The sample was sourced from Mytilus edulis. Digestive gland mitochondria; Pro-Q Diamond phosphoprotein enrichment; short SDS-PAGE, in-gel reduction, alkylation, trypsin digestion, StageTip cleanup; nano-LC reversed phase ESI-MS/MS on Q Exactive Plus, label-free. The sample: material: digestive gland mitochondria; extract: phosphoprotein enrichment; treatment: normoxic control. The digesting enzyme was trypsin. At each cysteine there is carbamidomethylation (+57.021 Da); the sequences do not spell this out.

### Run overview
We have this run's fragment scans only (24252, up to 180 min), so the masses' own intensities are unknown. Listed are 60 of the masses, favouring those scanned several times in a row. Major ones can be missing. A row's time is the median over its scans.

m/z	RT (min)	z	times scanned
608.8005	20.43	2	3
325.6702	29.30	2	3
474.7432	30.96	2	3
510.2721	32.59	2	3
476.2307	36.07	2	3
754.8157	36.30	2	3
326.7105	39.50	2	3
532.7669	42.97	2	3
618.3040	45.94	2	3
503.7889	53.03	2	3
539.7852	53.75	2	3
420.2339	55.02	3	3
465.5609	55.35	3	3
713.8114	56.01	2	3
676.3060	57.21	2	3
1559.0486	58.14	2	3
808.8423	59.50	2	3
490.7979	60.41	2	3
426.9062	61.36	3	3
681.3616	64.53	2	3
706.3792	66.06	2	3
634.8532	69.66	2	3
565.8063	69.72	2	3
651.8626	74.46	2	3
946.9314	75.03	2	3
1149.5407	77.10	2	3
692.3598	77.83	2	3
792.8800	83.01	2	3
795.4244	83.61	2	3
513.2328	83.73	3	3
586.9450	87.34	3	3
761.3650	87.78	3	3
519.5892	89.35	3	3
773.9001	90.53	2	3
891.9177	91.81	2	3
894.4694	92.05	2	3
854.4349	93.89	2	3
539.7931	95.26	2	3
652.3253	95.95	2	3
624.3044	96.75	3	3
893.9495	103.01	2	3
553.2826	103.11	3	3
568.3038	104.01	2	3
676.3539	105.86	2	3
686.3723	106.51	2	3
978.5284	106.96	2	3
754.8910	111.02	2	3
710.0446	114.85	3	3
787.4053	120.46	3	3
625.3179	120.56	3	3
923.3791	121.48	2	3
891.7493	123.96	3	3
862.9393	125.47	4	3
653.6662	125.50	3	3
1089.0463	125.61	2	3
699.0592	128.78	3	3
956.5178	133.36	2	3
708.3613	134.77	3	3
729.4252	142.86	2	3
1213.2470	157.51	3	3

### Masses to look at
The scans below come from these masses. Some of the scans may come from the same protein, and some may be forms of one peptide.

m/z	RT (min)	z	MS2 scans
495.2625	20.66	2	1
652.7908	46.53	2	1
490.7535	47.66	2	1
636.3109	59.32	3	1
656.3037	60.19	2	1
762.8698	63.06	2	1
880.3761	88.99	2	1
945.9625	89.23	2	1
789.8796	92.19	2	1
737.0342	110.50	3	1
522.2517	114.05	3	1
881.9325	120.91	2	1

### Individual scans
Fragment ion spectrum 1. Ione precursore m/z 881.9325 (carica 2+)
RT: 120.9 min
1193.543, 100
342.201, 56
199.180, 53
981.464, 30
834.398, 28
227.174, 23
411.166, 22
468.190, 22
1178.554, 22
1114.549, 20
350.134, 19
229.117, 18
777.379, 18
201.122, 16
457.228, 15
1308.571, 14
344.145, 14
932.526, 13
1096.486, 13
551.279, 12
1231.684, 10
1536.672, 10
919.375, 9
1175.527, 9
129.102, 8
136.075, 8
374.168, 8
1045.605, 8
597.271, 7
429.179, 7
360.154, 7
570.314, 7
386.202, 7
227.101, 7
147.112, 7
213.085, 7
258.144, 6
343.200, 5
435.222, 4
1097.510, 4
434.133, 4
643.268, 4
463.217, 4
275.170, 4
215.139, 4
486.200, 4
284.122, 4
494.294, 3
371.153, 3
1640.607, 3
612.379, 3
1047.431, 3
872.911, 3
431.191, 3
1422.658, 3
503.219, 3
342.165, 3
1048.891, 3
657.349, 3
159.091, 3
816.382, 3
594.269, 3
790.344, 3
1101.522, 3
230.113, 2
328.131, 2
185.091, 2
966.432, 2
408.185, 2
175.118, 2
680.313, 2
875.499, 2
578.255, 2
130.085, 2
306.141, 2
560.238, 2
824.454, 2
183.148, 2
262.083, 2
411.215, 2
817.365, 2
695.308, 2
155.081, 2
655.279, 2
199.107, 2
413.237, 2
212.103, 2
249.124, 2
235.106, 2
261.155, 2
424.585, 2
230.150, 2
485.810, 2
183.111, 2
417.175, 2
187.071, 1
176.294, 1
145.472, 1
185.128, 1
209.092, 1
Shortlist:
1. IIDLDPDFGPEFEQK [0.99]
Source protein: Protein HTATIP2 (MEDL_58837, A0A8S3UWW6)
Peak identities:
129.102	y1-H2O
130.085	y1-NH3
147.112	y1
155.081	int(GP)
185.091	int(DP-CO)
199.107	int(PE-CO)
199.180	a2
201.122	int(ID-CO)
209.092	int(PE-H2O)
213.085	int(DP)
227.101	int(PE)
227.174	b2
229.117	int(ID)
258.144	y2-NH3
275.170	y2
284.122	int(GPE)
342.201	b3
344.145	int(DLD)
360.154	int(PDF)
374.168	int(PEF)
386.202	y3-H2O
417.175	int(PDFG)
431.191	int(FGPE)
457.228	int(IDLD)
551.279	y4
570.314	b5
597.271	y10^2
643.268	int(PDFGPE)
680.313	y5
777.379	y6
816.382	y7-H2O
817.365	y7-NH3
834.398	y7
872.911	p-H2O^2
981.464	y8
1096.486	y9
1175.527	y10-H2O
1193.543	y10
1308.571	y11
1536.672	y13
Probably co-isolated: M[Oxidation]NGDVWLGPNAVLSFK [z=2] - b2 262.083, b4 434.133, y4 494.294, y8 875.499, y10 1045.605, y11 1231.684

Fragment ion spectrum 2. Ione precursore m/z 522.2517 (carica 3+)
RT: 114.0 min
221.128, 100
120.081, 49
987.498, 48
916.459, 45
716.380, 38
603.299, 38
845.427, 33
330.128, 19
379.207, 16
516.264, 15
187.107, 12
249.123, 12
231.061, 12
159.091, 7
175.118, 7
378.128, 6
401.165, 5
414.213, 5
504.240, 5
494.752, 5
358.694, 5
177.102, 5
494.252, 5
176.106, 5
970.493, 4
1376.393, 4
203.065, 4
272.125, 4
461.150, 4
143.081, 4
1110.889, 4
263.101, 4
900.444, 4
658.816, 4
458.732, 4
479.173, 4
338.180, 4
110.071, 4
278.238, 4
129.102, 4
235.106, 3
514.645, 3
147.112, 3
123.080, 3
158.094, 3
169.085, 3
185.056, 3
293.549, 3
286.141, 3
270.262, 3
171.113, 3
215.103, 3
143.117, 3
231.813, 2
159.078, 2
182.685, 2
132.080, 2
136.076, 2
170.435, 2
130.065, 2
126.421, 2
Shortlist:
1. TFDDVAAELSHGFR [0.99]
Source protein: Major facilitator superfamily (MFS) profile domain-containing protein (MEDL_19721, A0A8S3REW9)
Peak identities:
110.071	imm H
120.081	imm F
143.081	int(AA)
143.117	int(VA-CO)
158.094	y1-NH3
171.113	int(VA)
175.118	y1
187.107	int(DV-CO)
203.065	int(DD-CO)
215.103	int(DV)
221.128	a2
231.061	int(DD)
235.106	int(FD-CO)
249.123	b2
263.101	int(FD)
272.125	int(AAE)
286.141	int(DVA)
330.128	int(DDV)
338.180	int(LSH)
358.694	y6^2
378.128	int(FDD)
379.207	y3
401.165	int(DDVA)
414.213	y7-H2O^2
458.732	y8^2
479.173	b4
494.252	y9^2
494.752	y9^2 iso1
516.264	y4
603.299	y5
658.816	y12^2
716.380	y6
845.427	y7
916.459	y8
987.498	y9

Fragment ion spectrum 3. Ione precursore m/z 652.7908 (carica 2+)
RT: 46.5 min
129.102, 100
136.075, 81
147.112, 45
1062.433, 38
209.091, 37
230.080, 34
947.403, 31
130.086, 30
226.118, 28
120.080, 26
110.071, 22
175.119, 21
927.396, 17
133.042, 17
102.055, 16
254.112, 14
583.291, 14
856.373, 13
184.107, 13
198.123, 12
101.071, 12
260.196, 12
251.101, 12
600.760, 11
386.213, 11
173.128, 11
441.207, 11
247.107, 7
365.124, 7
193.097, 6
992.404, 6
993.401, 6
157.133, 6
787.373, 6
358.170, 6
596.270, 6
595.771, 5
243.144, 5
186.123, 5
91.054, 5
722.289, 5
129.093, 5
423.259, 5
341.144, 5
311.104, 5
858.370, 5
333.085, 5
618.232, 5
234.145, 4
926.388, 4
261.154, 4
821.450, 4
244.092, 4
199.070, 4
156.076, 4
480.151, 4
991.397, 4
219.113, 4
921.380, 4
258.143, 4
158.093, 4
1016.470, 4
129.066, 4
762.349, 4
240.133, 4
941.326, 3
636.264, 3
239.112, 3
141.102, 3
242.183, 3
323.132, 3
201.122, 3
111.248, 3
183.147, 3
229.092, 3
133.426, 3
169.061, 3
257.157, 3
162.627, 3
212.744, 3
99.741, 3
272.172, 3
Shortlist:
1. NKDCGFCYIK [0.99]
Source protein: SLC2A13 (MEDL_59135, A0A8S3UP25)
Peak identities:
120.080	imm F
129.102	y1-H2O
130.086	y1-NH3
133.042	imm C(cam)
136.075	imm Y
147.112	y1
226.118	b2-NH3
242.183	y2-H2O
243.144	b2
260.196	y2
333.085	int(DCG)
341.144	b3-NH3
358.170	b3
365.124	int(CGF)
423.259	y3
480.151	int(DCGF)
583.291	y4
595.771	y9^2
596.270	y9^2 iso1
722.289	b6
787.373	y6
947.403	y7
1062.433	y8

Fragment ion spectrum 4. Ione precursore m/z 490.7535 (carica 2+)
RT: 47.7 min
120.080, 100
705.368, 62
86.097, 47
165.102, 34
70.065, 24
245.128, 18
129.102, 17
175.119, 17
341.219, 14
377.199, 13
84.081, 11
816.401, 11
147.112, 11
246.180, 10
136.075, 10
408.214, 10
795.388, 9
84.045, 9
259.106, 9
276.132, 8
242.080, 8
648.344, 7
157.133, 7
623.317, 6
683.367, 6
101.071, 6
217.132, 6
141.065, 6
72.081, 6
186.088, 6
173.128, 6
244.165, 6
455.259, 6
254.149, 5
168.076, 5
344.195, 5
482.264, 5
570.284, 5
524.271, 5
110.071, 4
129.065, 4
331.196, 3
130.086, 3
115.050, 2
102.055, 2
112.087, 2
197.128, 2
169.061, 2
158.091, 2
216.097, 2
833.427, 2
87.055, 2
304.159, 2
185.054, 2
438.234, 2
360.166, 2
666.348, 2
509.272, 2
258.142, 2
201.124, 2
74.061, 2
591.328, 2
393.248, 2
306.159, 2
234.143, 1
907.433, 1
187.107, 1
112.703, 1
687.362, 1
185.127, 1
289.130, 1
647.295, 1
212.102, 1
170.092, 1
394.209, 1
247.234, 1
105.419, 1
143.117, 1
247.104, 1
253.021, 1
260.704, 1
Shortlist:
1. FQGGTIAMR [0.99]
Source protein: Vesicle-associated membrane protein 7 (MEDL_2442, A0A8S3PT60)
Peak identities:
74.061	imm T
84.045	imm Q-NH3
86.097	imm L/I
87.055	int(GG-CO)
101.071	imm Q
112.087	imm R-NH3
115.050	int(GG)
120.080	imm F
157.133	int(IA-CO)
158.091	y1-NH3
175.119	y1
185.127	int(IA)
216.097	int(GGT)
259.106	b2-NH3
276.132	b2
289.130	y2-NH3
306.159	y2
360.166	y3-NH3
377.199	y3
408.214	y8-H2O^2
591.328	y5
648.344	y6
687.362	y7-H2O
705.368	y7
816.401	y8-NH3
833.427	y8
Probably co-isolated: QGILDNPPK [z=2] - y1 147.112, b2 186.088, y2 244.165, y3 341.219, y4 455.259, y5 570.284, y6 683.367

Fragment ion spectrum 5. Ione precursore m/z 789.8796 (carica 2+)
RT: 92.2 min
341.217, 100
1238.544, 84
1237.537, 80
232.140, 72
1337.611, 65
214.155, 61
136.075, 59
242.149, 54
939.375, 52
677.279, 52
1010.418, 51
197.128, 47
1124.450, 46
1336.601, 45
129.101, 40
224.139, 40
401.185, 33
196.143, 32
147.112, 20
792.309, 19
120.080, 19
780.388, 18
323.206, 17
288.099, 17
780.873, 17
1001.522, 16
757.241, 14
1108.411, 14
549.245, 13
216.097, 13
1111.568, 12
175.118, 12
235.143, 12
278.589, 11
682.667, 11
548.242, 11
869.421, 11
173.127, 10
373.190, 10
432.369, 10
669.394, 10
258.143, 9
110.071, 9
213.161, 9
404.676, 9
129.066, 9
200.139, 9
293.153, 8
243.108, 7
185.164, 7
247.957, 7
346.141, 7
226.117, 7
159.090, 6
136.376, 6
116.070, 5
Shortlist: unassigned

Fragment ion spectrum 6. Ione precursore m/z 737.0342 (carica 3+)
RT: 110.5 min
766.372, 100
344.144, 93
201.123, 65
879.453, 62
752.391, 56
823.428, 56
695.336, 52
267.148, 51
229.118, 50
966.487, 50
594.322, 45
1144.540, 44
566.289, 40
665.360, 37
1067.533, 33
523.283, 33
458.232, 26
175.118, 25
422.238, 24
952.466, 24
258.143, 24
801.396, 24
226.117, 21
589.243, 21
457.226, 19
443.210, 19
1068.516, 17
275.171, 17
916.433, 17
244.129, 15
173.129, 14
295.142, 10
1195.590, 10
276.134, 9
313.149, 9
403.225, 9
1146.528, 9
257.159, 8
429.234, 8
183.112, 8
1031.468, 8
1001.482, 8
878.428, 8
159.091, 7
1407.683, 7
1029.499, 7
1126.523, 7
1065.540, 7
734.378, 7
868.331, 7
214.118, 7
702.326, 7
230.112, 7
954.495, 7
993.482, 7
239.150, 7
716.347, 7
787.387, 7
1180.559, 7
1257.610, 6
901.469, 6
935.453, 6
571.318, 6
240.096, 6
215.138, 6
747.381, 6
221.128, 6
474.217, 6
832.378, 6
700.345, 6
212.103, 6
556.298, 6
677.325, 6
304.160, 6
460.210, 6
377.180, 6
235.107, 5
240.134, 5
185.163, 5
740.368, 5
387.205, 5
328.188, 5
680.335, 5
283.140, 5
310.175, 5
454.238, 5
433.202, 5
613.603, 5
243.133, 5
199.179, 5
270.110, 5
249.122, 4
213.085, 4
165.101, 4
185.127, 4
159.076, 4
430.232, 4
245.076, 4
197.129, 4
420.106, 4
Shortlist:
1. LDDLVDKTEDLEASAATFQK [0.99]
Source protein: Vesicle-associated membrane protein 7 (MEDL_2442, A0A8S3PT60)
Peak identities:
201.123	a2
212.103	int(ASA-H2O)
226.117	int(AAT-H2O)
229.118	b2
230.112	int(ASA)
244.129	int(AAT)
257.159	y2-H2O
258.143	y2-NH3
275.171	y2
328.188	int(DLV)
344.144	b3
377.180	int(TFQ)
422.238	y3
429.234	a4
443.210	int(DDLV)
457.226	b4
474.217	int(DKTE)
523.283	y4
556.298	b5
594.322	y5
665.360	y6
734.378	y7-H2O
752.391	y7
823.428	y8
935.453	y9-NH3
952.466	y9
1029.499	b9
1065.540	y10
1126.523	b10-H2O
1144.540	b10
1257.610	b11

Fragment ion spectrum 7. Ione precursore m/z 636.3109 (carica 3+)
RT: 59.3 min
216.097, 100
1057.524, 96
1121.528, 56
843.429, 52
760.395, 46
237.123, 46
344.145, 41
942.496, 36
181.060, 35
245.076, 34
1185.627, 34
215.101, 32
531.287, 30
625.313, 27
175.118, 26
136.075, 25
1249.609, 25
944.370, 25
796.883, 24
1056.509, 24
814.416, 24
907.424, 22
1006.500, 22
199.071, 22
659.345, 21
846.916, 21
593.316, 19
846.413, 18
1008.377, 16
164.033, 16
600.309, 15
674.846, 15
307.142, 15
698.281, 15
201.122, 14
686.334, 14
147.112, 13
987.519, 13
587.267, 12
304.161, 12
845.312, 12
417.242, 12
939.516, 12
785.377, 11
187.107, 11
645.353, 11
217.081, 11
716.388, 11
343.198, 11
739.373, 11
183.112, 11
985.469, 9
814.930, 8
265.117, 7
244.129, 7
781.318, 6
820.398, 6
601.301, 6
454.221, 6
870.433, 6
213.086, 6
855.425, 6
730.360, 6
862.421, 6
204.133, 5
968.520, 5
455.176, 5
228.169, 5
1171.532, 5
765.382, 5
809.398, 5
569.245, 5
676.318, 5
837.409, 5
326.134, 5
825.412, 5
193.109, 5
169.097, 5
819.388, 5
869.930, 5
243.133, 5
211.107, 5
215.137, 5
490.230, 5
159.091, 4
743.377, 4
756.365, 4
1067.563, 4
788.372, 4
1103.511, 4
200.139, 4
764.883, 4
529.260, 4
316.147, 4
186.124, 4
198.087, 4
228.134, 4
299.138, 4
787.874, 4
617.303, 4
Shortlist:
1. SQVDEVKDVM[Oxidation]TQNIER [0.99]
Source protein: Vesicle-associated membrane protein 7 (MEDL_2442, A0A8S3PT60)
Peak identities:
175.118	y1
198.087	b2-H2O
199.071	b2-NH3
216.097	b2
304.161	y2
326.134	int(VDE-H2O)
343.198	int(VKD)
344.145	int(VDE)
417.242	y3
454.221	y7^2
490.230	int(KDVM[Oxidation])
531.287	y4
593.316	y10-CH4SO^2
625.313	y10^2
659.345	y5
674.846	y11^2
730.360	y12-H2O^2
739.373	y12^2
743.377	y6-NH3
760.395	y6
764.883	y13-CH4SO^2
765.382	y13-CH4SO^2 iso1
787.874	y13-H2O^2
788.372	y13-NH3^2
796.883	y13^2
814.416	y14-CH4SO^2
837.409	y14-H2O^2
843.429	y7-CH4SO
846.413	y14^2
846.916	y14^2 iso1
907.424	y7
942.496	y8-CH4SO
1006.500	y8
1057.524	y9-CH4SO
1103.511	y9-H2O
1121.528	y9
1185.627	y10-CH4SO
1249.609	y10

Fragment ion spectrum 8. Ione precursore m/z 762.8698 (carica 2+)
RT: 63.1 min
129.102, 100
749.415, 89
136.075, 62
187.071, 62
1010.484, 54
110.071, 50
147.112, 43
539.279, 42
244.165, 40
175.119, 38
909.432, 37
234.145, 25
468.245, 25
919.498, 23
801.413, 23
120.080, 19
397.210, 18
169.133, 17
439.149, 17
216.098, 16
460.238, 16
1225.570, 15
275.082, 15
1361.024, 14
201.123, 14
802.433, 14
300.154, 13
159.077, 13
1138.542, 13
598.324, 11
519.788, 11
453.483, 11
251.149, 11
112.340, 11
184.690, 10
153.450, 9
Shortlist:
1. GEISQTCPIAAYSK [0.99]
Source protein: Oxidation resistance protein 1 (MEDL_34942, A0A8S3SL46)
Peak identities:
129.102	y1-H2O
136.075	imm Y
147.112	y1
159.077	a2
187.071	b2
201.123	int(IS)
216.098	int(SQ)
234.145	y2
300.154	b3
397.210	y3
468.245	y4
539.279	y5
749.415	y7
909.432	y8
1010.484	y9
1138.542	y10
1225.570	y11

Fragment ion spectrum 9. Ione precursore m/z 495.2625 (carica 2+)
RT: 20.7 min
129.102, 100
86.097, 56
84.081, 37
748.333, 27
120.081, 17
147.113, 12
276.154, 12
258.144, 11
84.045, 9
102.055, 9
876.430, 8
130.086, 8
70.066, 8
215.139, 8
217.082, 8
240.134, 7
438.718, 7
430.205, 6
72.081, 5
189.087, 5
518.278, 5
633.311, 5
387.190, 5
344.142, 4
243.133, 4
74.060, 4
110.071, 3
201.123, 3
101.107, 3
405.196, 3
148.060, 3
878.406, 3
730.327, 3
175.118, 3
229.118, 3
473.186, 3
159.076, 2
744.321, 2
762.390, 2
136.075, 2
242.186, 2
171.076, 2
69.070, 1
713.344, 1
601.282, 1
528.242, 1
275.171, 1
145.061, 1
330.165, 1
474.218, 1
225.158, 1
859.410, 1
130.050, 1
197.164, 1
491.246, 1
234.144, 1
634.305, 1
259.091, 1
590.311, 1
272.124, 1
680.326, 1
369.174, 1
Shortlist:
1. LKDDLEEK [0.90]
Source protein: Tropomyosin (MEDL_61074, A0A8S3V3P1)
Peak identities:
84.045	imm E-H2O
84.081	imm K-NH3
86.097	imm L/I
101.107	imm K
102.055	imm E
129.102	y1-H2O
130.086	y1-NH3
147.113	y1
225.158	b2-NH3
242.186	b2
258.144	y2-H2O
276.154	y2
344.142	int(DDL)
387.190	y3-H2O
405.196	y3
430.205	y7-NH3^2
438.718	y7^2
473.186	int(DDLE)
518.278	y4
633.311	y5
730.327	y6-H2O
748.333	y6
859.410	y7-NH3
876.430	y7

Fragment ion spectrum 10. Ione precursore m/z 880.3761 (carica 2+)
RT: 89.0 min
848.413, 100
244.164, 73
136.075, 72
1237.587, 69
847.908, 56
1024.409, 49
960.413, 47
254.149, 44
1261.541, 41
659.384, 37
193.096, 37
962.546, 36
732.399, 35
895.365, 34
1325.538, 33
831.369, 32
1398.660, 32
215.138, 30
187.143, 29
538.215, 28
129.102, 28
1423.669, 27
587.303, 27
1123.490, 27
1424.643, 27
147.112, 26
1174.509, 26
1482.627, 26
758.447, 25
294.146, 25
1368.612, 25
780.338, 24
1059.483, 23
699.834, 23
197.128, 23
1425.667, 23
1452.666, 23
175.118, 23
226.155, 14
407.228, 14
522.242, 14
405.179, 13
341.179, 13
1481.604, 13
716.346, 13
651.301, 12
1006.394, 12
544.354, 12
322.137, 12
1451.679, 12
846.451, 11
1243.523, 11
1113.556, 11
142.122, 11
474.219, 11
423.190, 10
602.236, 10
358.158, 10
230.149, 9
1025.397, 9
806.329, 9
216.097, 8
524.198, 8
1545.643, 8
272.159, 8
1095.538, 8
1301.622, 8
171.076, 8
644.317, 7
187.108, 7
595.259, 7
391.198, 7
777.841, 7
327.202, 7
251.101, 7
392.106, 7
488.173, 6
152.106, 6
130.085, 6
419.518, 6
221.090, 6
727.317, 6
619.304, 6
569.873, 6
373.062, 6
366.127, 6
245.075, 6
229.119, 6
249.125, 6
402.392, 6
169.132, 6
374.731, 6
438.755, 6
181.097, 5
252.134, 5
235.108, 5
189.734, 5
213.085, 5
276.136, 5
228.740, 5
Shortlist:
1. LTGYSDVEDELDEM[Oxidation]K [0.90]
Source protein: Major facilitator superfamily (MFS) profile domain-containing protein (MEDL_19721, A0A8S3REW9)
Peak identities:
129.102	y1-H2O
130.085	y1-NH3
136.075	imm Y
147.112	y1
187.143	a2
197.128	b2-H2O
215.138	b2
230.149	y2-CH4SO
244.164	a3
254.149	b3-H2O
272.159	b3
276.136	y2-H2O
294.146	y2
322.137	int(TGY)
358.158	int(DEL)
366.127	int(YSD)
405.179	y3-H2O
423.190	y3
474.219	y4-CH4SO
538.215	y4
587.303	y5-CH4SO
651.301	y5
716.346	y6-CH4SO
780.338	y6
831.369	y7-CH4SO
895.365	y7
960.413	y8-CH4SO
1006.394	y8-H2O
1024.409	y8
1059.483	y9-CH4SO
1123.490	y9
1174.509	y10-CH4SO
1261.541	y11-CH4SO
1325.538	y11
Probably co-isolated: RVFITDNFEDMM[Oxidation]PK [z=2] - y3 391.198, y4 522.242, b6 732.399, b10 1237.587, b11 1368.612

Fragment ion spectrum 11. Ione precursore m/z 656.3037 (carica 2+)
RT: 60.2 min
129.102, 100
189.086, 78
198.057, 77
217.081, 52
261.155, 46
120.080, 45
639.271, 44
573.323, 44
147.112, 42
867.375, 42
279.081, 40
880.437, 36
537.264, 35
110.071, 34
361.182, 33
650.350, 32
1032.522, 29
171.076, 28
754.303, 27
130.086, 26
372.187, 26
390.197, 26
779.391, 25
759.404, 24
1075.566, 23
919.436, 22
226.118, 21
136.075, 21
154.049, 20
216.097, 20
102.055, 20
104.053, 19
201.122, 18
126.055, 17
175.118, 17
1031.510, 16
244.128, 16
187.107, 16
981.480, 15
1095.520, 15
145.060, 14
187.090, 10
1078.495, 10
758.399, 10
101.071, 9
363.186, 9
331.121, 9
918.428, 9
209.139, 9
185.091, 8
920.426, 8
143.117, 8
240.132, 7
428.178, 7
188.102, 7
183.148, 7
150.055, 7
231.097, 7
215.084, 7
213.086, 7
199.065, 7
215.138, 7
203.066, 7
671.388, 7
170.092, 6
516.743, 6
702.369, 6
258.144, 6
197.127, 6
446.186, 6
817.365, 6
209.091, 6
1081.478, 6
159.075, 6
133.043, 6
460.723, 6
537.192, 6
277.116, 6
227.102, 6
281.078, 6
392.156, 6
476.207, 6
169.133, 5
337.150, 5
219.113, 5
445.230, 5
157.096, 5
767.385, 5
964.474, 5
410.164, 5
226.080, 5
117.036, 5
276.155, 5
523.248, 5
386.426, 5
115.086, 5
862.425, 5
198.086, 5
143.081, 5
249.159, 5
Shortlist:
1. SENTTELFENK [0.99]
Source protein: Protein HTATIP2 (MEDL_58837, A0A8S3UWW6)
Peak identities:
102.055	imm E
120.080	imm F
129.102	y1-H2O
130.086	y1-NH3
147.112	y1
189.086	a2
217.081	b2
244.128	y2-NH3
261.155	y2
331.121	b3
372.187	y3-H2O
390.197	y3
445.230	int(TTEL)
446.186	int(ENTT)
537.264	y4
650.350	y5
779.391	y6
862.425	y7-H2O
880.437	y7
981.480	y8
1078.495	y9-NH3
1095.520	y9

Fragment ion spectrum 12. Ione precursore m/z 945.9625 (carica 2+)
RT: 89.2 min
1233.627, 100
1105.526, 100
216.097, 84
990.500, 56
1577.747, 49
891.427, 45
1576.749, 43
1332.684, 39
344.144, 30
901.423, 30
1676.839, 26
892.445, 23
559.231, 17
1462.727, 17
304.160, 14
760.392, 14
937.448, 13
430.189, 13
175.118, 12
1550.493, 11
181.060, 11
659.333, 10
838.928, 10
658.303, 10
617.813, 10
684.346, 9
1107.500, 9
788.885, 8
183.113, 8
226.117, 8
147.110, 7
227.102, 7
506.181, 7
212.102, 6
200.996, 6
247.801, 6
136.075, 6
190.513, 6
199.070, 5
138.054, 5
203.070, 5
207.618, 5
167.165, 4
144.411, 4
Against scan 7, the neutral mass is about 16.00 Da lighter. Recurring here: scan 7's b2, y1, y2 and y6. Shifted by that mass, divided by the ion's charge: that scan's y7 to 891.427, y8 to 990.500, y9 to 1105.526, y10 to 1233.627, y13^2 to 788.885.
Shortlist:
1. SQVDEVKDVMTQNIER [0.99]
Source protein: Vesicle-associated membrane protein 7 (MEDL_2442, A0A8S3PT60)
Peak identities:
175.118	y1
199.070	b2-NH3
216.097	b2
304.160	y2
344.144	int(VDE)
430.189	b4
559.231	b5
658.303	b6
760.392	y6
788.885	y13^2
891.427	y7
901.423	b8
937.448	p-NH3^2
990.500	y8
1105.526	y9
1233.627	y10
1332.684	y11
1576.749	y13
1577.747	y13 iso1

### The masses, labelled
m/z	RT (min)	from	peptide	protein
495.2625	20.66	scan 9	LKDDLEEK	Tropomyosin (A0A8S3V3P1)
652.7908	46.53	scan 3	NKDCGFCYIK	SLC2A13 (A0A8S3UP25)
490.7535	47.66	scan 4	FQGGTIAMR	Vesicle-associated membrane protein 7 (A0A8S3PT60)
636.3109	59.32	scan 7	SQVDEVKDVM[Oxidation]TQNIER	Vesicle-associated membrane protein 7 (A0A8S3PT60)
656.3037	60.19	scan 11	SENTTELFENK	Protein HTATIP2 (A0A8S3UWW6)
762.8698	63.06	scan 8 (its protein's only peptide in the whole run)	GEISQTCPIAAYSK	Oxidation resistance protein 1 (A0A8S3SL46) (rests on one peptide)
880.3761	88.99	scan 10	LTGYSDVEDELDEM[Oxidation]K	Major facilitator superfamily (MFS) profile domain-containing protein (A0A8S3REW9)
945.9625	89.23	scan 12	SQVDEVKDVMTQNIER	Vesicle-associated membrane protein 7 (A0A8S3PT60)
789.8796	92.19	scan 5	unknown	-
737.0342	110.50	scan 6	LDDLVDKTEDLEASAATFQK	Vesicle-associated membrane protein 7 (A0A8S3PT60)
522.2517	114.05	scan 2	TFDDVAAELSHGFR	Major facilitator superfamily (MFS) profile domain-containing protein (A0A8S3REW9)
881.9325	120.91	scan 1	IIDLDPDFGPEFEQK	Protein HTATIP2 (A0A8S3UWW6)

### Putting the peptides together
- Scans 1 and 11: 2 peptides of Protein HTATIP2 (MEDL_58837, A0A8S3UWW6). These scans cover residues 98-112 and 262-272 of its 298 residues.
- Scans 2 and 10: 2 peptides of Major facilitator superfamily (MFS) profile domain-containing protein (MEDL_19721, A0A8S3REW9). These scans cover residues 279-293 and 515-528 of its 550 residues.
- Scans 4, 6, 7 and 12: 3 peptides of Vesicle-associated membrane protein 7 (MEDL_2442, A0A8S3PT60). These scans cover residues 56-64, 99-114 and 122-141 of its 203 residues.